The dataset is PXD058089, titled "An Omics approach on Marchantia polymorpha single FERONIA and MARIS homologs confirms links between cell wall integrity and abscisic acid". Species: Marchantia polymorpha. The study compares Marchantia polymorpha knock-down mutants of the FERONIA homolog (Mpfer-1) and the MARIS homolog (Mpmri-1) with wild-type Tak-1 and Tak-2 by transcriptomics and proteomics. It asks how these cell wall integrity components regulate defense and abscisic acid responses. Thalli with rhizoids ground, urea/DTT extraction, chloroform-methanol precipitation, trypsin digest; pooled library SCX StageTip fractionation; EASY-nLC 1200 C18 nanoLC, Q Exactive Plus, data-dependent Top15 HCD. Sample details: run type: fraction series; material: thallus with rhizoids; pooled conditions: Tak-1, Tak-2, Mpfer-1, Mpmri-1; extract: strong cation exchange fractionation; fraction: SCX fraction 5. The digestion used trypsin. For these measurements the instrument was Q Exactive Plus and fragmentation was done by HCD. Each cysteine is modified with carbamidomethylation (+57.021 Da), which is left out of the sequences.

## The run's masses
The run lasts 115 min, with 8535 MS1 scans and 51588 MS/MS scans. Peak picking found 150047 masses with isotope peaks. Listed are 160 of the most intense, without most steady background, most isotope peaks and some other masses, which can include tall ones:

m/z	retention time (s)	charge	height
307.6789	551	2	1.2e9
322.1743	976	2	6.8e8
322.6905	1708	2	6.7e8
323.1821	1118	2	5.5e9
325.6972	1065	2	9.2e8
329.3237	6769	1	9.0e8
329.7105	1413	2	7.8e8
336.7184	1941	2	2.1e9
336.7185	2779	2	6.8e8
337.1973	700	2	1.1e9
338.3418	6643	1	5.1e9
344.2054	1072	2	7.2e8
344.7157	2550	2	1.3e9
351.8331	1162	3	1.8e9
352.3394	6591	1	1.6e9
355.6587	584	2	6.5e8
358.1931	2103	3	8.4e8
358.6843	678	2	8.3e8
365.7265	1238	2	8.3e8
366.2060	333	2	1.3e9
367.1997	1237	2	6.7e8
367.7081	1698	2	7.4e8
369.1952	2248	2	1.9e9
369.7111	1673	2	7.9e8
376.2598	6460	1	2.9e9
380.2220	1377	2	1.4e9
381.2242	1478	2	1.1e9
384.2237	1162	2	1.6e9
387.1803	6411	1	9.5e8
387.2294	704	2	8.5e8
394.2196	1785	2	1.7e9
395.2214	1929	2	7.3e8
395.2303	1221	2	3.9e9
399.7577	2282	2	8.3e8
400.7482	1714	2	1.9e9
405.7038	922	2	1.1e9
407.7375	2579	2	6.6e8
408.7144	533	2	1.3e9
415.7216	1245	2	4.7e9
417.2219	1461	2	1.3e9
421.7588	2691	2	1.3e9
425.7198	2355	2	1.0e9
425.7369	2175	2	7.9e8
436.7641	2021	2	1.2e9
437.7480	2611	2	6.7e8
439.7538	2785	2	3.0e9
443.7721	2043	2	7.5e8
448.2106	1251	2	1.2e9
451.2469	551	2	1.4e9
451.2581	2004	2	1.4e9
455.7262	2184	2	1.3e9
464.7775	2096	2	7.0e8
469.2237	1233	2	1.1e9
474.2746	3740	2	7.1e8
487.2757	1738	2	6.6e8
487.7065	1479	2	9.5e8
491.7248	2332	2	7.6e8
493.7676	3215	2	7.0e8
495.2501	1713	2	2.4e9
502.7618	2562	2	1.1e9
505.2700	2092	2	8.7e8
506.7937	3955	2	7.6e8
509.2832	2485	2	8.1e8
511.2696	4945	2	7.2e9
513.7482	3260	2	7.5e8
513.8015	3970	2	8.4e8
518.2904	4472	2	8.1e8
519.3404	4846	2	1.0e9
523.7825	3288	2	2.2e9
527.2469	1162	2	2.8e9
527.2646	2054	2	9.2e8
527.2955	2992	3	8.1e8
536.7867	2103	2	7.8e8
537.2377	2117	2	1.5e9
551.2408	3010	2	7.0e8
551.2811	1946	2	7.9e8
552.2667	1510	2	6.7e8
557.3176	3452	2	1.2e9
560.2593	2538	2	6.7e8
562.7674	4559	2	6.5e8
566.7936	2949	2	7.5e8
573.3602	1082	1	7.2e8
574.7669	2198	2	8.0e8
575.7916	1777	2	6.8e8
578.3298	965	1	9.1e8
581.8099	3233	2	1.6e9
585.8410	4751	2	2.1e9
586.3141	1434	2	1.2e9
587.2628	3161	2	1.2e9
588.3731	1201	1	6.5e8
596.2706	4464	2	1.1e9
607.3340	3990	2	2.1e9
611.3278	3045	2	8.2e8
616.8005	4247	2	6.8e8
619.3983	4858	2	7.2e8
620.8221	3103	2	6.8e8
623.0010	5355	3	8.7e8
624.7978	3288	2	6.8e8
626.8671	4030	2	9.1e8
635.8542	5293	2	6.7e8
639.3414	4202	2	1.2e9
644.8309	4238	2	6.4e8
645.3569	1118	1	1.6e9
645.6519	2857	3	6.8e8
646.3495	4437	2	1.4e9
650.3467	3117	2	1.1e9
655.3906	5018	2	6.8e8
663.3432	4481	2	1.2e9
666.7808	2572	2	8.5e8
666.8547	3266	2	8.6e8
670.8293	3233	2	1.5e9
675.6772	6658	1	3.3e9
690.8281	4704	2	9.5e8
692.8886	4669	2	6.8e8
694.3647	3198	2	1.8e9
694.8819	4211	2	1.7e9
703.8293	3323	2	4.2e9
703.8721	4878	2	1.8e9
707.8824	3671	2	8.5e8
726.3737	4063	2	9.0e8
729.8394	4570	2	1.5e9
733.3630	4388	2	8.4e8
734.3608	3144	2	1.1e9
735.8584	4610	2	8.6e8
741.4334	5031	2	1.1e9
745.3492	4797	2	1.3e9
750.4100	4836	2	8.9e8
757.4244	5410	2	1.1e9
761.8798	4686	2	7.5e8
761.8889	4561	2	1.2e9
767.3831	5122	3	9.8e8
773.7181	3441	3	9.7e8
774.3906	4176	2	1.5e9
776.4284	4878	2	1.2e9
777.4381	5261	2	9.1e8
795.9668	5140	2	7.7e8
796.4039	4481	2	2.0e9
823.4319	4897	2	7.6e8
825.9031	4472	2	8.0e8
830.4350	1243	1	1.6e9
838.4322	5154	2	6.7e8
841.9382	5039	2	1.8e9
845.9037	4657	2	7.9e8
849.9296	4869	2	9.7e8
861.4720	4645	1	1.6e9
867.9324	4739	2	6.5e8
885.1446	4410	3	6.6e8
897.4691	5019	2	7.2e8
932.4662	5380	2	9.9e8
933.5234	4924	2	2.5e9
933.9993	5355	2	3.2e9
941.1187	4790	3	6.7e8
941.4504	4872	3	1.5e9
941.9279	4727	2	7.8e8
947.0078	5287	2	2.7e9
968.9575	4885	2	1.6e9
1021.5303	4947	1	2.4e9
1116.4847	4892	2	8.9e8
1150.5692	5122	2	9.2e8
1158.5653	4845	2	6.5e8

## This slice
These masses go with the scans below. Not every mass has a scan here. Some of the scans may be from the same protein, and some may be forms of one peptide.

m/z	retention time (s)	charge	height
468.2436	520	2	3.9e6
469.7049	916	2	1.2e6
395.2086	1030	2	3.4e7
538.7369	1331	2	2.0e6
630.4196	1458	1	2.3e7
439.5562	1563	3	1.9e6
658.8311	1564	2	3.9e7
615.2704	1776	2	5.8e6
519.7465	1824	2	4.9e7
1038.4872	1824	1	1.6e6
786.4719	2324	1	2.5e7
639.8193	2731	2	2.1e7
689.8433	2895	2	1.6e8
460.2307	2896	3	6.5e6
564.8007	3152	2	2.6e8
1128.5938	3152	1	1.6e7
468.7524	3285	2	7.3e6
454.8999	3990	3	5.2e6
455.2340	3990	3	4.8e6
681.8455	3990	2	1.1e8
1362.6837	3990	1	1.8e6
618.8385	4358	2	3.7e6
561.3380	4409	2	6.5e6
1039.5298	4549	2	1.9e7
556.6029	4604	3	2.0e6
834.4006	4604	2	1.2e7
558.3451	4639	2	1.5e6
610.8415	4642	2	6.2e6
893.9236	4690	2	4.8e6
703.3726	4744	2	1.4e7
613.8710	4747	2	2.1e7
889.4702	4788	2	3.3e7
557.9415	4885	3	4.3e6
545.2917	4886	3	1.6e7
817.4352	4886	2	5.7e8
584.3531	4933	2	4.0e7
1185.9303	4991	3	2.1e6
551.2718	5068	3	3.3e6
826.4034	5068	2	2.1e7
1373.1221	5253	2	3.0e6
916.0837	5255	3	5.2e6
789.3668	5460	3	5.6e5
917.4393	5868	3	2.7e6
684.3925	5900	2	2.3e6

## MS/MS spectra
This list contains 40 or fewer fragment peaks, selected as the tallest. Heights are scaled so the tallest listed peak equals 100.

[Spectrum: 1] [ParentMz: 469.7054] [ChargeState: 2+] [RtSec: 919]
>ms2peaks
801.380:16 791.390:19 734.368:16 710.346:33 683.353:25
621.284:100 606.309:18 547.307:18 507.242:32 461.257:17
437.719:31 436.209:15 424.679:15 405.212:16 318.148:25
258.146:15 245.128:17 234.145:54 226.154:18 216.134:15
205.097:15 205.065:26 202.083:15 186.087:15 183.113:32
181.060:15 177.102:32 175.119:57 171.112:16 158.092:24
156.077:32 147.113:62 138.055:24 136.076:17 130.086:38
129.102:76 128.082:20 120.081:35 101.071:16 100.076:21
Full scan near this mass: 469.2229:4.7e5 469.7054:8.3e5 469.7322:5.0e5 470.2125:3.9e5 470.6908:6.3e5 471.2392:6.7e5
Possible sequences:
1) NDTM(ox)WQK, very weak
From: Mitochondrial import receptor subunit TOM5 homolog (Mp_4g12900, A0AAF6B9C0), if the peptide is right
Assigned peaks: imm Q (101.071), y1-H2O (129.102), y1-NH3 (130.086), y1 (147.113), a2 (202.083), y2-NH3 (258.146), y3 (461.257)

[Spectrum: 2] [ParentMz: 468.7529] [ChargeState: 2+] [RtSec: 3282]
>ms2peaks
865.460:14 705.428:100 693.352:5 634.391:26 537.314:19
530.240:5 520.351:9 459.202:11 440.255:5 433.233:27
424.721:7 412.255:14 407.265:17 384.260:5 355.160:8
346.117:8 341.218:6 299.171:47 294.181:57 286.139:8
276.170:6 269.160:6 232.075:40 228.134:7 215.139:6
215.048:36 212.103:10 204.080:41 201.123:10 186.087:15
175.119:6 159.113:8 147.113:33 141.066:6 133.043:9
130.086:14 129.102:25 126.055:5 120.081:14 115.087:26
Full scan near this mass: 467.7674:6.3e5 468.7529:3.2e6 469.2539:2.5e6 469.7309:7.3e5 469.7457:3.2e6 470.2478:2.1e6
Possible sequences:
1) ACANLIFK, very strong
From: Amidohydrolase-related domain-containing protein (MARPO_0025s0022, A0A2R6XB83)
Assigned peaks: imm F (120.081), y1-H2O (129.102), y1-NH3 (130.086), imm C(cam) (133.043), y1 (147.113), int. AN (186.087), a2 (204.080), int. NL (228.134), b2 (232.075), y2-H2O (276.170), y2 (294.181), int. ANL (299.171), int. NLI (341.218), int. CAN (346.117), y3 (407.265), int. ANLI (412.255), y7-NH3^2 (424.721), y7^2 (433.233), int. CANL (459.202), y4 (520.351), b5 (530.240), y5 (634.391), y6 (705.428), y7 (865.460)

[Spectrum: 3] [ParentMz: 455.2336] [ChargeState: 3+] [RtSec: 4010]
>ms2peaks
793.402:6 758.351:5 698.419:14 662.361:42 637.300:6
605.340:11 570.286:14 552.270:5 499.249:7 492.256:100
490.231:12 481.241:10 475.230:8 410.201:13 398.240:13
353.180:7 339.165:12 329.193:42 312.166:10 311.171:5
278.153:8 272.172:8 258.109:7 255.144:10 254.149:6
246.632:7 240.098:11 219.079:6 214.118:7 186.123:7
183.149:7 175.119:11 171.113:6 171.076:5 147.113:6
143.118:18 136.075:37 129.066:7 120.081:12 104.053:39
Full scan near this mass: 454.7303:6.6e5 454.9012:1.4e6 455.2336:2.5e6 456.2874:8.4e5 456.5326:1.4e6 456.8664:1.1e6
Possible sequences:
1) EQVAAAMGIYGPR at M+1, very strong
From: Sedoheptulose-1,7-bisphosphatase, chloroplastic (AXG93_868s1570, A0A176VK27)
Assigned peaks: imm M (104.053), imm Y (136.075), int. VA-CO (143.118), int. VA (171.113), y1 (175.119), int. AAA (214.118), b2-H2O (240.098), y4^2 (246.632), y2-NH3 (255.144), b2 (258.109), y2 (272.172), y3-NH3 (312.166), y3 (329.193), b3-H2O (339.165), b4-H2O (410.201), y4-NH3 (475.230), b5-H2O (481.241), y4 (492.256), b5 (499.249), b6 (570.286), y5 (605.340), y6 (662.361), b8 (758.351), y7 (793.402)

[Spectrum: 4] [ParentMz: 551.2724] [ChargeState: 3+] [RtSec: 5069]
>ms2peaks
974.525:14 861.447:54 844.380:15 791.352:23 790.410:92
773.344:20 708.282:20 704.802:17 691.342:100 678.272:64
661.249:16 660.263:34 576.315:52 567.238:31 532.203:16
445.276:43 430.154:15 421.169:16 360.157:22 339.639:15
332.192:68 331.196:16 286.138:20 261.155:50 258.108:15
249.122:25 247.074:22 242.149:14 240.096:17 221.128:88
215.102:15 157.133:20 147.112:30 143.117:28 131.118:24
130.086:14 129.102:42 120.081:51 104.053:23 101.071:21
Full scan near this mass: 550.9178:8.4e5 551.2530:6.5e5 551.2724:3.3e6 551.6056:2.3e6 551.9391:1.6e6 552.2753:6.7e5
Possible sequences:
1) TFGDEQLAVDMLANK, very strong
From: Sedoheptulose-1,7-bisphosphatase, chloroplastic (AXG93_868s1570, A0A176VK27)
Assigned peaks: imm Q (101.071), imm M (104.053), imm F (120.081), y1-H2O (129.102), y1-NH3 (130.086), y1 (147.112), int. VD (215.102), a2 (221.128), int. EQ-H2O (240.096), int. QL (242.149), int. DM (247.074), b2 (249.122), int. EQ (258.108), y2 (261.155), int. AVD (286.138), y3 (332.192), int. DML (360.157), b4 (421.169), int. GDEQ (430.154), y4 (445.276), b5-H2O (532.203), y5 (576.315), b6-H2O (660.263), b6-NH3 (661.249), b6 (678.272), y6 (691.342), b7-H2O (773.344), y7 (790.410), b7 (791.352), b8-H2O (844.380), y8 (861.447), y9 (974.525)

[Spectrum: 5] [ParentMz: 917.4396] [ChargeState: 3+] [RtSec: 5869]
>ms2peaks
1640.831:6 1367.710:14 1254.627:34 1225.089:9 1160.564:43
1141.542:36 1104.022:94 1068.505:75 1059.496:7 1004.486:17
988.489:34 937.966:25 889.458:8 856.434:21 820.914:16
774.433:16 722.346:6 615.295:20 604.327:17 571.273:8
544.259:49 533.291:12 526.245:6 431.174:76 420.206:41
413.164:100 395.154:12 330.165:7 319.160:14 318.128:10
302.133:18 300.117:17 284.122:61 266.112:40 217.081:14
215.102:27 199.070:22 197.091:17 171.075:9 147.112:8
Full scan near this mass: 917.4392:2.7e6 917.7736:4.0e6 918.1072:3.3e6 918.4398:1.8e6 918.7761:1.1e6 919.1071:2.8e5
Possible sequences:
1) (ac)-ATSELACTYACLILHDDGIAITGDK, very strong
From: 60S acidic ribosomal protein P1 (Mp_3g02890, A0AAF6AWV4)
Assigned peaks: y1 (147.112), b2-H2O (197.091), int. SE-H2O (199.070), b2 (215.102), int. SE (217.081), b3-H2O (284.122), int. TSE-H2O (300.117), b3 (302.133), int. TSE (318.128), y3 (319.160), int. SEL (330.165), b4-H2O (413.164), y4 (420.206), b4 (431.174), b5-H2O (526.245), y5 (533.291), b5 (544.259), y11^2 (571.273), y6 (604.327), b6 (615.295), y8 (774.433), y15^2 (820.914), y16^2 (856.434), y9 (889.458), y17^2 (937.966), y18^2 (988.489), y10 (1004.486), y19-H2O^2 (1059.496), y19^2 (1068.505), y20^2 (1104.022), y11 (1141.542), y21^2 (1160.564), y22^2 (1225.089), y12 (1254.627), y13 (1367.710), y15 (1640.831)

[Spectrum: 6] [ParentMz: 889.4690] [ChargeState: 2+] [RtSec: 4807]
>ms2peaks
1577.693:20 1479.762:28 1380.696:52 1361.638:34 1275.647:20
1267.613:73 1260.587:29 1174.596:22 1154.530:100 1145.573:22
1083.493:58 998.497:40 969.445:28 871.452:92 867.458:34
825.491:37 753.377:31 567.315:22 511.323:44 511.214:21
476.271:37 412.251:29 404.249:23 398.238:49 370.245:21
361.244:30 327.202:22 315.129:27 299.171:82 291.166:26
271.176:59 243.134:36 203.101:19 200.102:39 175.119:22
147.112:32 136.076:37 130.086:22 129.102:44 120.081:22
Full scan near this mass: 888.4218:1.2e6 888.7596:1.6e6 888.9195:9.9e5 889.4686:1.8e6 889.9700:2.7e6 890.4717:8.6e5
Possible sequences:
1) AAGVVLLANSEGEYLGSK, very strong
From: Amidohydrolase-related domain-containing protein (MARPO_0025s0022, A0A2R6XB83)
Assigned peaks: y1-H2O (129.102), y1-NH3 (130.086), imm Y (136.076), y1 (147.112), b3 (200.102), a4 (271.176), y3 (291.166), b4 (299.171), int. AGVV (327.202), a5 (370.245), b5 (398.238), y4 (404.249), b6 (511.323), y5 (567.315), y7 (753.377), y9 (969.445), y10 (1083.493), y11 (1154.530), y12 (1267.613), y13 (1380.696), y14 (1479.762)
Likely also present: TTSETDFMTEYVVTR, charge 2, m/z 890.41; its peaks: y1 (175.119), b2 (203.101), y7 (867.458), y8 (998.497), y10 (1260.587), y11 (1361.638)

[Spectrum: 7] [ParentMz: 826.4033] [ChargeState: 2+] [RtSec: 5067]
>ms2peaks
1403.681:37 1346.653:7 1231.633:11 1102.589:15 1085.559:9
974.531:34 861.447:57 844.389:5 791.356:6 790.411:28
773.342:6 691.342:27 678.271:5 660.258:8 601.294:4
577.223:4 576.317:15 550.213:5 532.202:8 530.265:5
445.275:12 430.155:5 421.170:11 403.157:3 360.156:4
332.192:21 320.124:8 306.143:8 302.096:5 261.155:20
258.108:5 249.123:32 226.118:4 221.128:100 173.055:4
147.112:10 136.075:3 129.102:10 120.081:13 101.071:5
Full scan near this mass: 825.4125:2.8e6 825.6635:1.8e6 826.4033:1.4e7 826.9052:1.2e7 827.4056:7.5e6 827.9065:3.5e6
Same neutral mass as scan 4, in a different charge state and at about the same time. Recurring here: scan 4's y2, y3, y4, y5, y6, y7, y8 and y9.
Possible sequences:
1) TFGDEQLAVDMLANK, very strong
From: Sedoheptulose-1,7-bisphosphatase, chloroplastic (AXG93_868s1570, A0A176VK27)
Assigned peaks: imm Q (101.071), imm F (120.081), y1-H2O (129.102), y1 (147.112), int. GD (173.055), a2 (221.128), b2 (249.123), int. EQ (258.108), y2 (261.155), int. GDE (302.096), b3 (306.143), int. FGD (320.124), y3 (332.192), int. DML (360.156), b4-H2O (403.157), b4 (421.170), int. GDEQ (430.155), y4 (445.275), b5-H2O (532.202), b5 (550.213), y5 (576.317), b6-H2O (660.258), b6 (678.271), y6 (691.342), b7-H2O (773.342), y7 (790.411), b7 (791.356), b8-H2O (844.389), y8 (861.447), y9 (974.531), y10-NH3 (1085.559), y10 (1102.589), y11 (1231.633), y12 (1346.653), y13 (1403.681)

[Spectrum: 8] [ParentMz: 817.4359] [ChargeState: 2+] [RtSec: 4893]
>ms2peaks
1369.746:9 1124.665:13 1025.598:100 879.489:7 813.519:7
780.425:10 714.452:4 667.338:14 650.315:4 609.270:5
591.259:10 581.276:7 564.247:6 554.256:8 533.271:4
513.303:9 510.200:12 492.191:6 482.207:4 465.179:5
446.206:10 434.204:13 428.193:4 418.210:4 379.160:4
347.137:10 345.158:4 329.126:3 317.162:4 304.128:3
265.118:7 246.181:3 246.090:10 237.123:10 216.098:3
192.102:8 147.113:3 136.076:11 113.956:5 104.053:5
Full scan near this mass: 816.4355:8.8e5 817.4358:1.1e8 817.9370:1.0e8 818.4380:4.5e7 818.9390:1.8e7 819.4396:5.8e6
Possible sequences:
1) YTGGMVPDVNQIIVK, very strong
From: Sedoheptulose-1,7-bisphosphatase, chloroplastic (AXG93_868s1570, A0A176VK27)
Assigned peaks: imm M (104.053), imm Y (136.076), y1 (147.113), int. TGG (216.098), a2 (237.123), int. GGM (246.090), y2 (246.181), b2 (265.118), b3-H2O (304.128), int. GGMV (345.158), int. TGGM (347.137), b4 (379.160), a5 (482.207), b5-H2O (492.191), b5 (510.200), y9^2 (513.303), int. PDVNQ (554.256), a6 (581.276), b6-H2O (591.259), b6 (609.270), int. PDVNQI (667.338), y6 (714.452), y7 (813.519), y9 (1025.598), y10 (1124.665), y13 (1369.746)

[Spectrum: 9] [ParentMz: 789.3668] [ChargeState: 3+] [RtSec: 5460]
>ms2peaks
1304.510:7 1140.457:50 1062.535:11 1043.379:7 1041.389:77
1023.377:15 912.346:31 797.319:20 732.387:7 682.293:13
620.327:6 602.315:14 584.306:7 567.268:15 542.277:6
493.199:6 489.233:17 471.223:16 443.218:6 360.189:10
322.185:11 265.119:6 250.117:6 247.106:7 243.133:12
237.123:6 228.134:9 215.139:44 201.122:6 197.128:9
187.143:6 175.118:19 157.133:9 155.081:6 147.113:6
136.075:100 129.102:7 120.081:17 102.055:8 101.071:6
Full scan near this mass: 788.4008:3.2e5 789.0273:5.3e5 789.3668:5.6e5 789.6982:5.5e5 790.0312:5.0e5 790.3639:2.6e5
Possible sequences:
1) EIYTLLTNNYVEDDDNMFR at M+1, strong
From: Glycylpeptide N-tetradecanoyltransferase (AXG93_1774s1220, A0A176W3D7)
Assigned peaks: a1 (102.055), imm F (120.081), imm Y (136.075), y1 (175.118), a2 (215.139), int. YT-CO (237.123), b2 (243.133), int. YT-H2O (247.106), int. YT (265.119), y2 (322.185), b4-H2O (489.233), int. TNNY (493.199), y4 (567.268), b5-H2O (602.315), b5 (620.327), y5 (682.293), y6 (797.319), y7 (912.346), y8-H2O (1023.377), y8 (1041.389), b9 (1062.535), y9 (1140.457)

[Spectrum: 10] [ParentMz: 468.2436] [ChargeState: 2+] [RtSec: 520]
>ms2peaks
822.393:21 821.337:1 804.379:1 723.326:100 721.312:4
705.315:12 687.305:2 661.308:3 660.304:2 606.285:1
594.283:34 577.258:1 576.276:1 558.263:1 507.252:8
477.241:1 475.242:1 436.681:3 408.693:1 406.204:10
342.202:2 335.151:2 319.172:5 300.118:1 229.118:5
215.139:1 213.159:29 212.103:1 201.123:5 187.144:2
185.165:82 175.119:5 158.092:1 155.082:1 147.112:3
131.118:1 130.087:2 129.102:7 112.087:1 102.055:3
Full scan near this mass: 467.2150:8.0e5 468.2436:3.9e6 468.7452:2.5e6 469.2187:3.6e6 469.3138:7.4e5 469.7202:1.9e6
Possible sequences:
1) IVESTSGSR, very strong
From: Prohibitin (Mp_1g10410, A0AAF6ANM8)
Assigned peaks: imm E (102.055), imm R-NH3 (112.087), y1-NH3 (158.092), y1 (175.119), a2 (185.165), int. VE-CO (201.123), b2 (213.159), int. VE (229.118), y3 (319.172), b3 (342.202), y4 (406.204), y5 (507.252), y6-H2O (576.276), y6-NH3 (577.258), y6 (594.283), y7-H2O (705.315), y7 (723.326), y8-H2O (804.379), y8 (822.393)

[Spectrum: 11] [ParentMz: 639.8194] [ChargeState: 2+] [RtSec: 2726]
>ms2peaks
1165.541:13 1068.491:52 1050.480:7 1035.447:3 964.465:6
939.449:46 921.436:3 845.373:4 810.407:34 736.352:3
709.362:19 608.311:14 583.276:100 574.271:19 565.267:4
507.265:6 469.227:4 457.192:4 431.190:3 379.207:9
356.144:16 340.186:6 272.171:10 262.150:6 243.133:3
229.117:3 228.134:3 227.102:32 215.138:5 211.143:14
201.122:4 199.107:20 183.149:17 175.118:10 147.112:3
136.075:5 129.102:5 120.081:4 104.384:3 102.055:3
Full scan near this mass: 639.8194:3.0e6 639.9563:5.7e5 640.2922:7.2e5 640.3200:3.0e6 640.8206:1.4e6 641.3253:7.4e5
Possible sequences:
1) LPEETTTQGFR, very strong
From: Glycylpeptide N-tetradecanoyltransferase (AXG93_1774s1220, A0A176W3D7)
Assigned peaks: imm E (102.055), imm F (120.081), y1 (175.118), a2 (183.149), int. PE-CO (199.107), b2 (211.143), int. PE (227.102), b3 (340.186), int. PEE (356.144), y3 (379.207), int. PEET (457.192), b4 (469.227), y4 (507.265), y10-H2O^2 (574.271), y10^2 (583.276), y5 (608.311), y6 (709.362), y7 (810.407), y8-H2O (921.436), y8 (939.449), y9-H2O (1050.480), y9 (1068.491), y10 (1165.541)

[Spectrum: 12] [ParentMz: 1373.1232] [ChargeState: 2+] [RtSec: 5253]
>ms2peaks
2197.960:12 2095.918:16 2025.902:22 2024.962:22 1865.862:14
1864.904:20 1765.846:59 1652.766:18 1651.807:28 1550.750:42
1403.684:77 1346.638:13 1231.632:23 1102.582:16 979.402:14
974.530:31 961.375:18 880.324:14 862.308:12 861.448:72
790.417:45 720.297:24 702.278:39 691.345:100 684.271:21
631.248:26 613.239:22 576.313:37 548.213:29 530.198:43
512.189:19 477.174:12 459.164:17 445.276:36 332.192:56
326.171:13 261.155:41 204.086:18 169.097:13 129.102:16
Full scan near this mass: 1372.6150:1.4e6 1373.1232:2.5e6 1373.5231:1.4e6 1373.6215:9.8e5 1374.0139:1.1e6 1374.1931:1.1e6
Possible sequences:
1) TASCGATACVNTFGDEQLAVDMLANK at M+1, very strong
From: Sedoheptulose-1,7-bisphosphatase, chloroplastic (AXG93_868s1570, A0A176VK27)
Assigned peaks: y1-H2O (129.102), y2 (261.155), y3 (332.192), y4 (445.276), b5-H2O (459.164), b5 (477.174), b6-H2O (530.198), b6 (548.213), y5 (576.313), b7-H2O (631.248), y6 (691.345), b8-H2O (702.278), b8 (720.297), y7 (790.417), y8 (861.448), b9-H2O (862.308), b9 (880.324), b10-H2O (961.375), y9 (974.530), b10 (979.402), y10 (1102.582), y11 (1231.632), y13 (1403.684), y14 (1550.750), y15 (1651.807), y16 (1765.846), y17 (1864.904), y18 (2024.962)

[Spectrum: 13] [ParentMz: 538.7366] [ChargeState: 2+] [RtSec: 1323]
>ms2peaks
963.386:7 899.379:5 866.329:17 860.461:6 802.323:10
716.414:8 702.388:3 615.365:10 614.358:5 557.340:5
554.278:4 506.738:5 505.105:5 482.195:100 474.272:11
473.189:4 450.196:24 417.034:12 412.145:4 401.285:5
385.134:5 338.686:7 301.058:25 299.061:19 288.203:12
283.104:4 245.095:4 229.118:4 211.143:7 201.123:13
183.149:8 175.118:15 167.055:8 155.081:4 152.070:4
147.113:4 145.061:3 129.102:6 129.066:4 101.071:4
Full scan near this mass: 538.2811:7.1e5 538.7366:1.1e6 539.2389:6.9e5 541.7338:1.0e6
Possible sequences:
1) LPGDDM(ox)EAGR, strong
From: Amidohydrolase-related domain-containing protein (MARPO_0025s0022, A0A2R6XB83)
Assigned peaks: y1 (175.118), a2 (183.149), b2 (211.143), int. PGDD (385.134), y9-CH4SO^2 (450.196), y9-H2O^2 (473.189), y9^2 (482.195), precursor-CH4SO^2 (506.738), y8 (866.329), y9-CH4SO (899.379), y9 (963.386)

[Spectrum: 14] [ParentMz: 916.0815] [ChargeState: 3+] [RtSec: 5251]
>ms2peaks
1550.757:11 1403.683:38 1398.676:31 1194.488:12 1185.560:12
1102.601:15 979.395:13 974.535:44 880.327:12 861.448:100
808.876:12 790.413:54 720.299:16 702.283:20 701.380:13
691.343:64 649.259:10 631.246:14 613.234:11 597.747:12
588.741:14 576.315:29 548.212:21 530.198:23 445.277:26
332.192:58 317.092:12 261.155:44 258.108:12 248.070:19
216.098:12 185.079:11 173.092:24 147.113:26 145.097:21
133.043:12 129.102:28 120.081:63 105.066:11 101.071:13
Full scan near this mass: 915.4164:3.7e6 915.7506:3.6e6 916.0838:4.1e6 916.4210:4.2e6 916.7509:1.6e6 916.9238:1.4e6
Possible sequences:
1) TASCGATACVNTFGDEQLAVDMLANK at M+2, very strong
From: Sedoheptulose-1,7-bisphosphatase, chloroplastic (AXG93_868s1570, A0A176VK27)
Assigned peaks: imm Q (101.071), imm F (120.081), y1-H2O (129.102), imm C(cam) (133.043), a2 (145.097), y1 (147.113), b2 (173.092), int. NT (216.098), int. SC (248.070), int. EQ (258.108), y2 (261.155), y3 (332.192), y4 (445.277), b6-H2O (530.198), b6 (548.212), y5 (576.315), b7-H2O (631.246), b7 (649.259), y6 (691.343), b8-H2O (702.283), b8 (720.299), y7 (790.413), y8 (861.448), b9 (880.327), y9 (974.535), b10 (979.395), y10 (1102.601), b12 (1194.488), y13 (1403.683), y14 (1550.757)

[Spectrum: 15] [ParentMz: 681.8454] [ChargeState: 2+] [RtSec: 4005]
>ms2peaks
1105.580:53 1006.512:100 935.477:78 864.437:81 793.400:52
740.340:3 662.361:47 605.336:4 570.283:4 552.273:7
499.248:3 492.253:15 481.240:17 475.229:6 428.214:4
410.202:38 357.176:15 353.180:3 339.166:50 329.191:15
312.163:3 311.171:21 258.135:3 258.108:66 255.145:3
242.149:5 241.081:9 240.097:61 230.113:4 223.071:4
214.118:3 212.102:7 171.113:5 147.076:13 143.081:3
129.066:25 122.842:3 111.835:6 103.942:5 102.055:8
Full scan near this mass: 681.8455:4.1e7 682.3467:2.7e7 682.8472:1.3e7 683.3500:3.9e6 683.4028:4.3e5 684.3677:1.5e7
Possible sequences:
1) EQVAAAMGIYGPR, very strong
From: Sedoheptulose-1,7-bisphosphatase, chloroplastic (AXG93_868s1570, A0A176VK27)
Assigned peaks: a1 (102.055), int. AA (143.081), int. VA (171.113), int. AAA (214.118), a2 (230.113), b2-H2O (240.097), b2-NH3 (241.081), int. VAA (242.149), y2-NH3 (255.145), b2 (258.108), y3-NH3 (312.163), y3 (329.191), b3-H2O (339.166), b3 (357.176), b4-H2O (410.202), b4 (428.214), y4-NH3 (475.229), b5-H2O (481.240), y4 (492.253), b5 (499.248), b6-H2O (552.273), b6 (570.283), y5 (605.336), y6 (662.361), b8-H2O (740.340), y7 (793.400), y8 (864.437), y9 (935.477), y10 (1006.512), y11 (1105.580)

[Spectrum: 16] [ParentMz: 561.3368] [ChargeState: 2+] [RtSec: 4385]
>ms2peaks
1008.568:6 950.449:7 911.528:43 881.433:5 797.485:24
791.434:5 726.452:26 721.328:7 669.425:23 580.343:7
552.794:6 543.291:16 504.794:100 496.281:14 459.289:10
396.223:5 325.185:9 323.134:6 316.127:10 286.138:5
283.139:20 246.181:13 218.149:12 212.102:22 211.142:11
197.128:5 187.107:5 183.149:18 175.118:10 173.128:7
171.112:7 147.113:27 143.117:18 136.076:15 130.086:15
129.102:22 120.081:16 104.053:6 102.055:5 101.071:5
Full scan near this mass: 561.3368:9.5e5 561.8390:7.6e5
Possible sequences:
1) LPNAGPLGALAK, very strong
From: Prohibitin (Mp_1g10410, A0AAF6ANM8)
Assigned peaks: y1-H2O (129.102), y1-NH3 (130.086), int. LG-CO (143.117), y1 (147.113), int. LG (171.112), a2 (183.149), b2 (211.142), int. PN (212.102), y2 (218.149), int. PNA (283.139), b3 (325.185), b4 (396.223), y5 (459.289), y11-NH3^2 (496.281), y11^2 (504.794), y7 (669.425), y8 (726.452), b9 (791.434), y9 (797.485), y10 (911.528), y11 (1008.568)

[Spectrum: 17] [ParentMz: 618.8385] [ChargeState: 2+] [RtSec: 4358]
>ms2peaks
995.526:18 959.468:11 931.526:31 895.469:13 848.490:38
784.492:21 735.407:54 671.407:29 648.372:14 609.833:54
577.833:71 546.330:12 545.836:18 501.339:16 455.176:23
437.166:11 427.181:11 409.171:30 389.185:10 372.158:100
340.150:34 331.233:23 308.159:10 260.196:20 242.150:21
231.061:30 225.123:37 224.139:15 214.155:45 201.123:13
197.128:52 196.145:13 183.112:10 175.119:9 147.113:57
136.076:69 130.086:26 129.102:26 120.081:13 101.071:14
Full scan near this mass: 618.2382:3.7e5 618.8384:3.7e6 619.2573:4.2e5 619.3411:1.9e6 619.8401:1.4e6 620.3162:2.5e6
Possible sequences:
1) QLM(ox)LSM(ox)GLAIK, very strong
From: Sedoheptulose-1,7-bisphosphatase, chloroplastic (AXG93_868s1570, A0A176VK27)
Assigned peaks: a1 (101.071), y1-H2O (129.102), y1-NH3 (130.086), y1 (147.113), int. LS-H2O (183.112), int. LS (201.123), a2 (214.155), b2-H2O (224.139), b2-NH3 (225.123), b2 (242.150), y2 (260.196), y3 (331.233), b3-NH3 (372.158), b3 (389.185), y5 (501.339), precursor-H2O^2 (609.833), y6 (648.372), y7-CH4SO (671.407), y7 (735.407), y8-CH4SO (784.492), y8 (848.490), y9-CH4SO (931.526), b9-H2O (959.468), y9 (995.526)

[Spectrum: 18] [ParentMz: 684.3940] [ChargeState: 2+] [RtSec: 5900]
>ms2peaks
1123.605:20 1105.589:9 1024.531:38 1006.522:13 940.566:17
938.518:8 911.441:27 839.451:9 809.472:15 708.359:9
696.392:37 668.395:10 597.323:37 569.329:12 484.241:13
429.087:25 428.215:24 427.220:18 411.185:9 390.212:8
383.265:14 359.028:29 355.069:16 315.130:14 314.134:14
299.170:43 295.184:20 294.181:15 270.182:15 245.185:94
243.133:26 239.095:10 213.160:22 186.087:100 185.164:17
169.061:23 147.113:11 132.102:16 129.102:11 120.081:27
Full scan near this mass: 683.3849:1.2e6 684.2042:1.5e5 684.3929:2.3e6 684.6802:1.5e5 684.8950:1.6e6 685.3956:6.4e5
Possible sequences:
1) GQLEPSELGLVLL, very strong
From: Glycylpeptide N-tetradecanoyltransferase (AXG93_1774s1220, A0A176W3D7)
Assigned peaks: y1 (132.102), b2-NH3 (169.061), int. LV-CO (185.164), b2 (186.087), int. LV (213.160), int. LE (243.133), y2 (245.185), int. GLV (270.182), b3 (299.170), int. EPS (314.134), int. LGLV (383.265), b4-NH3 (411.185), int. LEPS (427.220), b4 (428.215), int. PSELG (484.241), int. PSELGL (597.323), b9 (911.441), y9 (940.566), b10-H2O (1006.522), b10 (1024.531), b11-H2O (1105.589), b11 (1123.605)

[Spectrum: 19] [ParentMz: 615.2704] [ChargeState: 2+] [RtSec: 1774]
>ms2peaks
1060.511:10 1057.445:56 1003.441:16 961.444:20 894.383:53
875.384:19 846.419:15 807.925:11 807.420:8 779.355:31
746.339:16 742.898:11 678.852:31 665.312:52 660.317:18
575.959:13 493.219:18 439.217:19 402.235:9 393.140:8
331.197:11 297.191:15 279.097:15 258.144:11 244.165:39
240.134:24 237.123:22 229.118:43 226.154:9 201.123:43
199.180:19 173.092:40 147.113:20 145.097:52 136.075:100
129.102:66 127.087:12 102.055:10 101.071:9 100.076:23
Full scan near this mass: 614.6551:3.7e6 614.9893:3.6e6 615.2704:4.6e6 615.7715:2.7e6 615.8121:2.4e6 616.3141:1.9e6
Possible sequences:
1) ATYDNPEYEK, very strong
From: Sedoheptulose-1,7-bisphosphatase, chloroplastic (AXG93_868s1570, A0A176VK27)
Assigned peaks: imm E (102.055), y1-H2O (129.102), imm Y (136.075), a2 (145.097), y1 (147.113), b2 (173.092), y2-H2O (258.144), int. YD (279.097), int. YDN (393.140), y3 (439.217), y5 (665.312), y6 (779.355), y7 (894.383), y8 (1057.445)

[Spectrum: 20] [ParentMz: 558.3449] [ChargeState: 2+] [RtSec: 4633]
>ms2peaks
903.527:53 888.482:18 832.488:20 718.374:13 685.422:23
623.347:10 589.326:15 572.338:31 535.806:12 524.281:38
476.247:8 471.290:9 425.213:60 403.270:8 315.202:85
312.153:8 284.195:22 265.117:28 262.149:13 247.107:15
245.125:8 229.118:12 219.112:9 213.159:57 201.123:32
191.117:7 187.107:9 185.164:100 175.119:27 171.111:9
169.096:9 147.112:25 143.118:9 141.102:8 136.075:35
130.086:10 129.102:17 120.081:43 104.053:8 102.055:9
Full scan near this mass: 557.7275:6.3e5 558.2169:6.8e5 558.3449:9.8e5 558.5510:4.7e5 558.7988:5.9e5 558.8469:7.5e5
Possible sequences:
1) LVAFITGVPAK, very strong
From: Glycylpeptide N-tetradecanoyltransferase (AXG93_1774s1220, A0A176W3D7)
Assigned peaks: imm F (120.081), y1-H2O (129.102), y1-NH3 (130.086), int. PA-CO (141.102), int. VA-CO (143.118), y1 (147.112), int. PA (169.096), int. VA (171.111), a2 (185.164), int. AF-CO (191.117), y2-NH3 (201.123), b2 (213.159), int. AF (219.112), b3 (284.195), y3 (315.202), y5 (471.290), y6 (572.338), y7 (685.422), y8 (832.488), y9 (903.527)

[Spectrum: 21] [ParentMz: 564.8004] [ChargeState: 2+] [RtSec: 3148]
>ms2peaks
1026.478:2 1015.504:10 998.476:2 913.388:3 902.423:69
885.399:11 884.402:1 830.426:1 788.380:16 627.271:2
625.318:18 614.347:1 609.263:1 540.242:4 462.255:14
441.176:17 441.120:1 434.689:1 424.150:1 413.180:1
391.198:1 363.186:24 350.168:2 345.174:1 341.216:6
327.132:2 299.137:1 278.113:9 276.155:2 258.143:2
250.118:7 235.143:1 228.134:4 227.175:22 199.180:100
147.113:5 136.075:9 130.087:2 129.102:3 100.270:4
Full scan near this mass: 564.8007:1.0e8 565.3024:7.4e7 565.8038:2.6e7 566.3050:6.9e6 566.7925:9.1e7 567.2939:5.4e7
Possible sequences:
1) LINYYVSEK, very strong
From: Sedoheptulose-1,7-bisphosphatase, chloroplastic (AXG93_868s1570, A0A176VK27)
Assigned peaks: y1-H2O (129.102), y1-NH3 (130.087), imm Y (136.075), y1 (147.113), a2 (199.180), b2 (227.175), int. IN (228.134), int. NY-CO (250.118), y2-H2O (258.143), y2 (276.155), int. NY (278.113), int. YY-CO (299.137), int. YY (327.132), b3 (341.216), y3-H2O (345.174), int. YVS (350.168), y3 (363.186), int. INY (391.198), int. NYY (441.176), y4 (462.255), int. NYYV (540.242), y5 (625.318), y6 (788.380), y7-NH3 (885.399), y7 (902.423), y8-NH3 (998.476), y8 (1015.504)

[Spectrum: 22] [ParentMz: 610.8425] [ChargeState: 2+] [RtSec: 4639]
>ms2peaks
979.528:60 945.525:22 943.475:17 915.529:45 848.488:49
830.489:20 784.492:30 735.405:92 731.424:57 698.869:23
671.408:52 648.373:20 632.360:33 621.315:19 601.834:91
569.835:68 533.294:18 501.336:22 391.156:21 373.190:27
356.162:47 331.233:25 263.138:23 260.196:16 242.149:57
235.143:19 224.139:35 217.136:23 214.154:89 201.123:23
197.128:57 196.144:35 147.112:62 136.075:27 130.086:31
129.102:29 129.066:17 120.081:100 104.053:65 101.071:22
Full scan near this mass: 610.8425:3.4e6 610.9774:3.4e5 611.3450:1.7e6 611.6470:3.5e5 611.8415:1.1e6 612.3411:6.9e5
Compared with scan 17, the neutral mass is about 15.99 Da lighter. The peaks in common include scan 17's b2, y1, y2, y3, y5, y6, y7 and y8. Moved by the same mass: that scan's b3 to 373.190, y9 to 979.528.
Possible sequences:
1) QLMLSM(ox)GLAIK, very strong
From: Sedoheptulose-1,7-bisphosphatase, chloroplastic (AXG93_868s1570, A0A176VK27)
Assigned peaks: a1 (101.071), imm M (104.053), y1-H2O (129.102), y1-NH3 (130.086), y1 (147.112), int. LS (201.123), a2 (214.154), b2-H2O (224.139), b2 (242.149), y2 (260.196), y3 (331.233), b3-NH3 (356.162), b3 (373.190), y5 (501.336), precursor-H2O^2 (601.834), y6 (648.373), y7-CH4SO (671.408), y7 (735.405), y8-CH4SO (784.492), y8 (848.488), y9-CH4SO (915.529), b9-H2O (943.475), y9 (979.528)
Likely also present: AGFDVVVASVEK, charge 2, m/z 610.83; its peaks: b2 (129.066), y5 (533.294), y6 (632.360), y7 (731.424), y9 (945.525)

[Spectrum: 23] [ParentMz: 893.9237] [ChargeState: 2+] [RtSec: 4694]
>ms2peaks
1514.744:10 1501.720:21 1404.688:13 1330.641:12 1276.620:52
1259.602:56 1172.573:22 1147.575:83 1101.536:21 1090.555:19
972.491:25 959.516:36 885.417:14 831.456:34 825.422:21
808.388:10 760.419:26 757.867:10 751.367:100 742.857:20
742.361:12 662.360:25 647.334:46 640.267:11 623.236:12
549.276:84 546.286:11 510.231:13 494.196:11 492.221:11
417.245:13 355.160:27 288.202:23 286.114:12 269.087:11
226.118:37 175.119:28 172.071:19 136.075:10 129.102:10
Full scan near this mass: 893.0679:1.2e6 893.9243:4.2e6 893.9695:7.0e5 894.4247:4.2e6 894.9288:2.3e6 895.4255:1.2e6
Possible sequences:
1) GNNPQEGMQAITEELR, very strong
From: Glycoside hydrolase 123 catalytic domain-containing protein (MARPO_0015s0075, A0A2R6XGQ6)
Assigned peaks: b2 (172.071), y1 (175.119), int. PQ (226.118), b3-NH3 (269.087), b3 (286.114), y2 (288.202), int. PQE (355.160), y3 (417.245), b5-NH3 (494.196), y4 (546.286), b6-NH3 (623.236), b6 (640.267), y5 (647.334), y13-H2O^2 (742.361), y13-NH3^2 (742.857), y13^2 (751.367), y6 (760.419), y14^2 (808.388), y7 (831.456), y8 (959.516), y9 (1090.555), y10 (1147.575), y11-NH3 (1259.602), y11 (1276.620), y12 (1404.688), y13 (1501.720)

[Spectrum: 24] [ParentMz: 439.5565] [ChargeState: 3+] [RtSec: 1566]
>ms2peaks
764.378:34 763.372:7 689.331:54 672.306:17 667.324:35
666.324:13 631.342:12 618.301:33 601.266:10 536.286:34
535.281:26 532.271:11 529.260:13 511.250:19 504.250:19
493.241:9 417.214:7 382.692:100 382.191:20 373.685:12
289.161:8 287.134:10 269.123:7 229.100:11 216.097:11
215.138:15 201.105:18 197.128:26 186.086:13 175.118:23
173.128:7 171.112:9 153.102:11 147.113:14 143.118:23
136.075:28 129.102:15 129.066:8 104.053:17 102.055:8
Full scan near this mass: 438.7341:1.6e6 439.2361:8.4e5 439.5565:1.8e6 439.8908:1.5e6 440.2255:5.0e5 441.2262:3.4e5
Possible sequences:
1) EIANTVANSQNR, very strong
From: Prohibitin (Mp_1g10410, A0AAF6ANM8)
Assigned peaks: a1 (102.055), y1 (175.118), a2 (215.138), int. ANT-H2O (269.123), int. ANT (287.134), y2 (289.161), y9-H2O^2 (493.241), y4 (504.250), b5-H2O (511.250), b5 (529.260), y5-NH3 (601.266), y6-NH3 (672.306), y6 (689.331)

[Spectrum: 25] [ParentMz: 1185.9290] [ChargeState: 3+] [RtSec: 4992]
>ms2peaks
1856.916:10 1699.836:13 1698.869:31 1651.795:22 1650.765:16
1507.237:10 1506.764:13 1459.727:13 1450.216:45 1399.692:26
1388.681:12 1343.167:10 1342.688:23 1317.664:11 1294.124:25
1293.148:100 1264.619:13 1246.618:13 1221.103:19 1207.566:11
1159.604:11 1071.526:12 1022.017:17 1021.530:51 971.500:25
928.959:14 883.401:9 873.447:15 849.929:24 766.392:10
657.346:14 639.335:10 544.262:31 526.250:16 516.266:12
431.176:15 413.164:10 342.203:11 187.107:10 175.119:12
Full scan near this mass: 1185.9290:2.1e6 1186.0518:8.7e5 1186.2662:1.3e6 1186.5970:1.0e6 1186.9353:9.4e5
Possible sequences:
1) SVEDLITNVGSGGGGAVSVSAPAAAAASGGAAAAEVKEEK, strong
From: 60S acidic ribosomal protein P1 (Mp_3g02890, A0AAF6AWV4)
Assigned peaks: b2 (187.107), int. DLI (342.203), b4-H2O (413.164), b4 (431.176), y4-NH3 (516.266), b5-H2O (526.250), b5 (544.262), b6-H2O (639.335), b6 (657.346), y19^2 (849.929), y21^2 (928.959), b9 (971.500), y23^2 (1022.017), y12 (1159.604), y29^2 (1221.103), y13 (1246.618), y30^2 (1264.619), y31^2 (1293.148), y14 (1317.664), y32^2 (1342.688), y15 (1388.681), y33^2 (1399.692), y34^2 (1450.216), y16 (1459.727), y35^2 (1506.764), y19 (1698.869), b19 (1699.836), y21 (1856.916)

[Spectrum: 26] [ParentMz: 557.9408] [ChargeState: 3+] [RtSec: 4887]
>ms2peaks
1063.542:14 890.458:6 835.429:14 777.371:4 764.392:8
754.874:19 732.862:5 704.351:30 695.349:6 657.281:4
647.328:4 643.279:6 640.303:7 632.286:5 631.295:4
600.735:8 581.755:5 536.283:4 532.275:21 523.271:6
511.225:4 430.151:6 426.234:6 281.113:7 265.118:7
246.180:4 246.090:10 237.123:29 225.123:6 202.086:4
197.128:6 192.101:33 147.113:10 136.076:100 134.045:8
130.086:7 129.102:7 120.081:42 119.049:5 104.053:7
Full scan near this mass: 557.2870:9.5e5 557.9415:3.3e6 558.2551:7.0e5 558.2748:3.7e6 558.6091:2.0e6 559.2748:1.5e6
Possible sequences:
1) YTGGMVPDVNQIIVK with a calcium ion in place of two protons (+37.947 Da) (unlocalised), weak
From: Sedoheptulose-1,7-bisphosphatase, chloroplastic (AXG93_868s1570, A0A176VK27), if the peptide is right
Assigned peaks: imm M (104.053), y1-H2O (129.102), y1-NH3 (130.086), imm Y (136.076), y1 (147.113), int. VP (197.128), a2 (237.123), int. GGM (246.090), y2 (246.180), b2 (265.118), y9-H2O^2 (523.271), y9^2 (532.275), y11^2 (647.328), y13-H2O^2 (695.349), y13^2 (704.351), y14^2 (754.874), y9 (1063.542)

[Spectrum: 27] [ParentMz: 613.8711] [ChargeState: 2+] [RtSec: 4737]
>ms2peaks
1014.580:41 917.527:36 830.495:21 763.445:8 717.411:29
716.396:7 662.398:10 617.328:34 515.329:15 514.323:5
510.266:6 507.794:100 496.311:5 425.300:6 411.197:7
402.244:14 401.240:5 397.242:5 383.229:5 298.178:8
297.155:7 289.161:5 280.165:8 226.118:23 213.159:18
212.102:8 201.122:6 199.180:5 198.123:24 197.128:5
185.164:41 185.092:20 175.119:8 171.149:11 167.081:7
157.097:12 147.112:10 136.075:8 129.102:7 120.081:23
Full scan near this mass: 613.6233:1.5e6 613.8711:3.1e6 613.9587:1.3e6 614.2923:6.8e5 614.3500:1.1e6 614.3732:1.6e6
Possible sequences:
1) VLPSIVQETLK, very strong
From: Prohibitin (Mp_1g10410, A0AAF6ANM8)
Assigned peaks: y1-H2O (129.102), y1 (147.112), int. PS-CO (157.097), int. PS-H2O (167.081), int. PS (185.092), a2 (185.164), int. SI (201.122), b2 (213.159), int. LPS-H2O (280.165), int. LPS (298.178), b4 (397.242), y9^2 (507.794), y6 (717.411), y7 (830.495), y8 (917.527), y9 (1014.580)

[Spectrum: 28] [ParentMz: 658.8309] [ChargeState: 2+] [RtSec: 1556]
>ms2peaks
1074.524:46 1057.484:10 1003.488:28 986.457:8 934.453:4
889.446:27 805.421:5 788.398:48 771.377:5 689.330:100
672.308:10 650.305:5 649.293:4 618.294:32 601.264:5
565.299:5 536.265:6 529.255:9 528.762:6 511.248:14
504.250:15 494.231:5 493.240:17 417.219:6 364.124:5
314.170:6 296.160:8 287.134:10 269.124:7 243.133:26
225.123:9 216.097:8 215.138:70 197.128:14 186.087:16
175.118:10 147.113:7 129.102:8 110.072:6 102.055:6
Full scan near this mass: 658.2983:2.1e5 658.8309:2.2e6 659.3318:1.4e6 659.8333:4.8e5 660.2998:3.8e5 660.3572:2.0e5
The same neutral mass as scan 24, at another charge and at about the same time. Recurring here: that scan's b5, y1, y4 and y6.
Possible sequences:
1) EIANTVANSQNR, very strong
From: Prohibitin (Mp_1g10410, A0AAF6ANM8)
Assigned peaks: a1 (102.055), y1 (175.118), int. AN (186.087), a2 (215.138), int. NT (216.097), b2-H2O (225.123), b2 (243.133), int. ANT-H2O (269.124), int. ANT (287.134), b3-H2O (296.160), b3 (314.170), y3 (417.219), y9-H2O^2 (493.240), y4 (504.250), b5-H2O (511.248), y10-H2O^2 (528.762), b5 (529.255), y5-NH3 (601.264), y5 (618.294), y6-NH3 (672.308), y6 (689.330), y7-NH3 (771.377), y7 (788.398), y8 (889.446), y9-NH3 (986.457), y9 (1003.488), y10 (1074.524)

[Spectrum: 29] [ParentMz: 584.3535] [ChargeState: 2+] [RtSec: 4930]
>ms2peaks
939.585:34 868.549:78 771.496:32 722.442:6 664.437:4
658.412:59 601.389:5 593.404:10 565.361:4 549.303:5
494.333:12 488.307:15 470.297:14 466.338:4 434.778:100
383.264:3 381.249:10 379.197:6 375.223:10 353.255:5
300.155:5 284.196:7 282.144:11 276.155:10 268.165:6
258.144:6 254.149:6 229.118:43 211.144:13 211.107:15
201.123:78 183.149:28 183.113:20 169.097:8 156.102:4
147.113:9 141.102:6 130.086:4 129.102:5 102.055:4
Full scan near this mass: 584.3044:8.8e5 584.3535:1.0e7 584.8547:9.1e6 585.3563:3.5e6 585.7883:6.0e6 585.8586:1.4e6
Possible sequences:
1) EVAPLGLLVEK, very strong
From: Sedoheptulose-1,7-bisphosphatase, chloroplastic (AXG93_868s1570, A0A176VK27)
Assigned peaks: a1 (102.055), y1-H2O (129.102), y1-NH3 (130.086), int. AP-CO (141.102), y1 (147.113), int. AP (169.097), int. PL-CO (183.149), a2 (201.123), b2-H2O (211.107), int. PL (211.144), b2 (229.118), y2-H2O (258.144), int. VAP (268.165), y2 (276.155), b3-H2O (282.144), int. LGL (284.196), b3 (300.155), y3 (375.223), b4-H2O (379.197), int. VAPL (381.249), int. GLLV (383.264), y8^2 (434.778), y9^2 (470.297), y4 (488.307), int. PLGLL (494.333), b6-H2O (549.303), int. PLGLLV (593.404), y5 (601.389), y6 (658.412), y7 (771.496), y8 (868.549), y9 (939.585)

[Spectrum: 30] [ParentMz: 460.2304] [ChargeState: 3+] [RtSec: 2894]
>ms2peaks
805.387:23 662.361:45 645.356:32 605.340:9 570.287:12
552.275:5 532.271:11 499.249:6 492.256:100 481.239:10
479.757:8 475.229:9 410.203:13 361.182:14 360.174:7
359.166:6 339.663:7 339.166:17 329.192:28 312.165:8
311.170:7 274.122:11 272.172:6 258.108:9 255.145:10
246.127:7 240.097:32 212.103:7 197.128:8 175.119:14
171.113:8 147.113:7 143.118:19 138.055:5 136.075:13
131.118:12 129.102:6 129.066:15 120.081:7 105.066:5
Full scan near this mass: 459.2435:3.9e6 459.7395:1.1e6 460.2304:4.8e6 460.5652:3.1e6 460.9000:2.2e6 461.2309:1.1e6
Relative to scan 15, this peptide measures about 15.99 Da heavier. Recurring here: scan 15's b2, b5, b6, y3, y4, y5 and y6.
Possible sequences:
1) EQVAAAM(ox)GIYGPR, very strong
From: Sedoheptulose-1,7-bisphosphatase, chloroplastic (AXG93_868s1570, A0A176VK27)
Assigned peaks: imm Y (136.075), int. VA-CO (143.118), int. VA (171.113), y1 (175.119), b2-H2O (240.097), y2-NH3 (255.145), b2 (258.108), y2 (272.172), y3-NH3 (312.165), y3 (329.192), b3-H2O (339.166), b4-H2O (410.203), y4-NH3 (475.229), b5-H2O (481.239), y4 (492.256), b5 (499.249), b6-H2O (552.275), b6 (570.287), y5 (605.340), y6 (662.361)

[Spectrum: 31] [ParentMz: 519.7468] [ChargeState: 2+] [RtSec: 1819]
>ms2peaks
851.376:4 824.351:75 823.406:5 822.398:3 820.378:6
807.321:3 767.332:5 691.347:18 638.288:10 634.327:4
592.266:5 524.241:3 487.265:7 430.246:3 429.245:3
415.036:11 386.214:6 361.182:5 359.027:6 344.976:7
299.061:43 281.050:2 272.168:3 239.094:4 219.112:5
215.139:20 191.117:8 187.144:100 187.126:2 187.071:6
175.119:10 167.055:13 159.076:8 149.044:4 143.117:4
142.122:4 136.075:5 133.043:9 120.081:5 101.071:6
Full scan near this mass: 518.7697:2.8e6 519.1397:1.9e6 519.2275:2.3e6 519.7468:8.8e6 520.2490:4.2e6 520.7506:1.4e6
Possible sequences:
1) TLGENYADR, very strong
From: Prohibitin (Mp_1g10410, A0AAF6ANM8)
Assigned peaks: imm Y (136.075), int. GE-CO (159.076), y1 (175.119), int. GE (187.071), a2 (187.144), b2 (215.139), y3 (361.182), y4 (524.241), y5 (638.288), y6 (767.332), y7-NH3 (807.321), y7 (824.351)

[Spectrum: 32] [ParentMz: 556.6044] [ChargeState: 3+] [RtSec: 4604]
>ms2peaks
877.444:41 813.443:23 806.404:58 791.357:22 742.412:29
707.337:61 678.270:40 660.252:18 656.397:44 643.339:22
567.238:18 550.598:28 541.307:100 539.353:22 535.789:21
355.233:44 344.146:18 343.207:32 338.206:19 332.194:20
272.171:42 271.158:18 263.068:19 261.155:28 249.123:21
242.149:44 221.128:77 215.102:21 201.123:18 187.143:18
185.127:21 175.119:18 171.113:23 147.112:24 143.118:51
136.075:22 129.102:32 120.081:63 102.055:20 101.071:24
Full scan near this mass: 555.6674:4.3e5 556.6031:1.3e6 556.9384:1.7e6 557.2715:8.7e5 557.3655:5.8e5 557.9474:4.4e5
Relative to scan 4, this peptide measures about 16.00 Da heavier. Shared peaks include that scan's b2, b6, b7, y1, y2 and y3. Moved by the same mass: scan 4's y6 to 707.337, y7 to 806.404, y8 to 877.444.
Possible sequences:
1) TFGDEQLAVDM(ox)LANK, very strong
From: Sedoheptulose-1,7-bisphosphatase, chloroplastic (AXG93_868s1570, A0A176VK27)
Assigned peaks: imm Q (101.071), imm E (102.055), imm F (120.081), y1-H2O (129.102), y1 (147.112), a2 (221.128), b2 (249.123), y2 (261.155), y3 (332.194), precursor-H2O^3 (550.598), y6-CH4SO (643.339), b6 (678.270), y6 (707.337), y7-CH4SO (742.412), b7 (791.357), y7 (806.404), y8-CH4SO (813.443), y8 (877.444)

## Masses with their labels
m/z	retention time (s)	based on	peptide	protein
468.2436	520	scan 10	IVESTSGSR	Prohibitin (A0AAF6ANM8)
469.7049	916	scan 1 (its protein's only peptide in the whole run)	NDTM(ox)WQK (only a guess)	Mitochondrial import receptor subunit TOM5 homolog (A0AAF6B9C0), if the peptide is right (rests on one peptide)
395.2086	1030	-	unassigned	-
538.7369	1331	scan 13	LPGDDM(ox)EAGR	Amidohydrolase-related domain-containing protein (A0A2R6XB83)
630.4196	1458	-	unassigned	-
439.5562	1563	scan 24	EIANTVANSQNR	Prohibitin (A0AAF6ANM8)
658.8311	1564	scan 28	EIANTVANSQNR	Prohibitin (A0AAF6ANM8)
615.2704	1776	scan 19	ATYDNPEYEK	Sedoheptulose-1,7-bisphosphatase, chloroplastic (A0A176VK27)
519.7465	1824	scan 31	TLGENYADR	Prohibitin (A0AAF6ANM8)
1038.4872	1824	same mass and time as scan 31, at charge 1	TLGENYADR	Prohibitin (A0AAF6ANM8)
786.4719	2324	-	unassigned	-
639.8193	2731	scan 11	LPEETTTQGFR	Glycylpeptide N-tetradecanoyltransferase (A0A176W3D7)
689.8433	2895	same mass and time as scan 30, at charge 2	EQVAAAM(ox)GIYGPR	Sedoheptulose-1,7-bisphosphatase, chloroplastic (A0A176VK27)
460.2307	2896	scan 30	EQVAAAM(ox)GIYGPR	Sedoheptulose-1,7-bisphosphatase, chloroplastic (A0A176VK27)
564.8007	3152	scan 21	LINYYVSEK	Sedoheptulose-1,7-bisphosphatase, chloroplastic (A0A176VK27)
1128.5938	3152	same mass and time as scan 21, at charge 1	LINYYVSEK	Sedoheptulose-1,7-bisphosphatase, chloroplastic (A0A176VK27)
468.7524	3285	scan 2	ACANLIFK	Amidohydrolase-related domain-containing protein (A0A2R6XB83)
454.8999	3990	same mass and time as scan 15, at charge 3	EQVAAAMGIYGPR	Sedoheptulose-1,7-bisphosphatase, chloroplastic (A0A176VK27)
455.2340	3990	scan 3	EQVAAAMGIYGPR at M+1	Sedoheptulose-1,7-bisphosphatase, chloroplastic (A0A176VK27)
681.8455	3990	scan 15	EQVAAAMGIYGPR	Sedoheptulose-1,7-bisphosphatase, chloroplastic (A0A176VK27)
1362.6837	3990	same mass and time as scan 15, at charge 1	EQVAAAMGIYGPR	Sedoheptulose-1,7-bisphosphatase, chloroplastic (A0A176VK27)
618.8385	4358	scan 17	QLM(ox)LSM(ox)GLAIK	Sedoheptulose-1,7-bisphosphatase, chloroplastic (A0A176VK27)
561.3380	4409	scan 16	LPNAGPLGALAK	Prohibitin (A0AAF6ANM8)
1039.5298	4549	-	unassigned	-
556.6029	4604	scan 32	TFGDEQLAVDM(ox)LANK	Sedoheptulose-1,7-bisphosphatase, chloroplastic (A0A176VK27)
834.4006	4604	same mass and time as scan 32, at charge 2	TFGDEQLAVDM(ox)LANK	Sedoheptulose-1,7-bisphosphatase, chloroplastic (A0A176VK27)
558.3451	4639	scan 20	LVAFITGVPAK	Glycylpeptide N-tetradecanoyltransferase (A0A176W3D7)
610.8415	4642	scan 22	QLMLSM(ox)GLAIK	Sedoheptulose-1,7-bisphosphatase, chloroplastic (A0A176VK27)
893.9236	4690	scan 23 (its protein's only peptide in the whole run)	GNNPQEGMQAITEELR	Glycoside hydrolase 123 catalytic domain-containing protein (A0A2R6XGQ6) (rests on one peptide)
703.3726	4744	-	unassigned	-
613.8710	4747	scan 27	VLPSIVQETLK	Prohibitin (A0AAF6ANM8)
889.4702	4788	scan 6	AAGVVLLANSEGEYLGSK	Amidohydrolase-related domain-containing protein (A0A2R6XB83)
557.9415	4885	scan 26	YTGGMVPDVNQIIVK with a calcium ion in place of two protons (+37.947 Da); the site is not settled (only a guess)	Sedoheptulose-1,7-bisphosphatase, chloroplastic (A0A176VK27), if the peptide is right
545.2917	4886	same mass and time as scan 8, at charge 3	YTGGMVPDVNQIIVK	Sedoheptulose-1,7-bisphosphatase, chloroplastic (A0A176VK27)
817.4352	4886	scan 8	YTGGMVPDVNQIIVK	Sedoheptulose-1,7-bisphosphatase, chloroplastic (A0A176VK27)
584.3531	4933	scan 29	EVAPLGLLVEK	Sedoheptulose-1,7-bisphosphatase, chloroplastic (A0A176VK27)
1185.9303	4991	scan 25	SVEDLITNVGSGGGGAVSVSAPAAAAASGGAAAAEVKEEK	60S acidic ribosomal protein P1 (A0AAF6AWV4)
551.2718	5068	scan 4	TFGDEQLAVDMLANK	Sedoheptulose-1,7-bisphosphatase, chloroplastic (A0A176VK27)
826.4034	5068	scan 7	TFGDEQLAVDMLANK	Sedoheptulose-1,7-bisphosphatase, chloroplastic (A0A176VK27)
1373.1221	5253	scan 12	TASCGATACVNTFGDEQLAVDMLANK at M+1	Sedoheptulose-1,7-bisphosphatase, chloroplastic (A0A176VK27)
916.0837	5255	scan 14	TASCGATACVNTFGDEQLAVDMLANK at M+2	Sedoheptulose-1,7-bisphosphatase, chloroplastic (A0A176VK27)
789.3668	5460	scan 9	EIYTLLTNNYVEDDDNMFR at M+1	Glycylpeptide N-tetradecanoyltransferase (A0A176W3D7)
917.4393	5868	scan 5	(ac)-ATSELACTYACLILHDDGIAITGDK	60S acidic ribosomal protein P1 (A0AAF6AWV4)
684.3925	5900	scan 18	GQLEPSELGLVLL	Glycylpeptide N-tetradecanoyltransferase (A0A176W3D7)

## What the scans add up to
- Scans 2, 6 and 13: 3 peptides of Amidohydrolase-related domain-containing protein (MARPO_0025s0022, A0A2R6XB83). These scans cover residues 116-125, 173-190 and 241-248 of its 393 residues.
- Scans 3, 4, 7, 8, 12, 14, 15, 17, 19, 21, 22, 29, 30 and 32: 8 peptides of Sedoheptulose-1,7-bisphosphatase, chloroplastic (AXG93_868s1570, A0A176VK27). These scans cover residues 99-109, 117-142, 214-226, 272-290, 295-309 and 331-341 of its 396 residues. Scan 26 may belong here too.
- Scans 5 and 25: 2 peptides of 60S acidic ribosomal protein P1 (Mp_3g02890, A0AAF6AWV4). These scans cover residues 2-26 and 54-93 of its 111 residues.
- Scans 9, 11, 18 and 20: 4 peptides of Glycylpeptide N-tetradecanoyltransferase (AXG93_1774s1220, A0A176W3D7). These scans cover residues 224-242, 275-285, 382-392 and 539-551 of its 551 residues.
- Scans 10, 16, 24, 27, 28 and 31: 5 peptides of Prohibitin (Mp_1g10410, A0AAF6ANM8). These scans cover residues 11-22, 86-94, 120-139 and 256-267 of its 320 residues.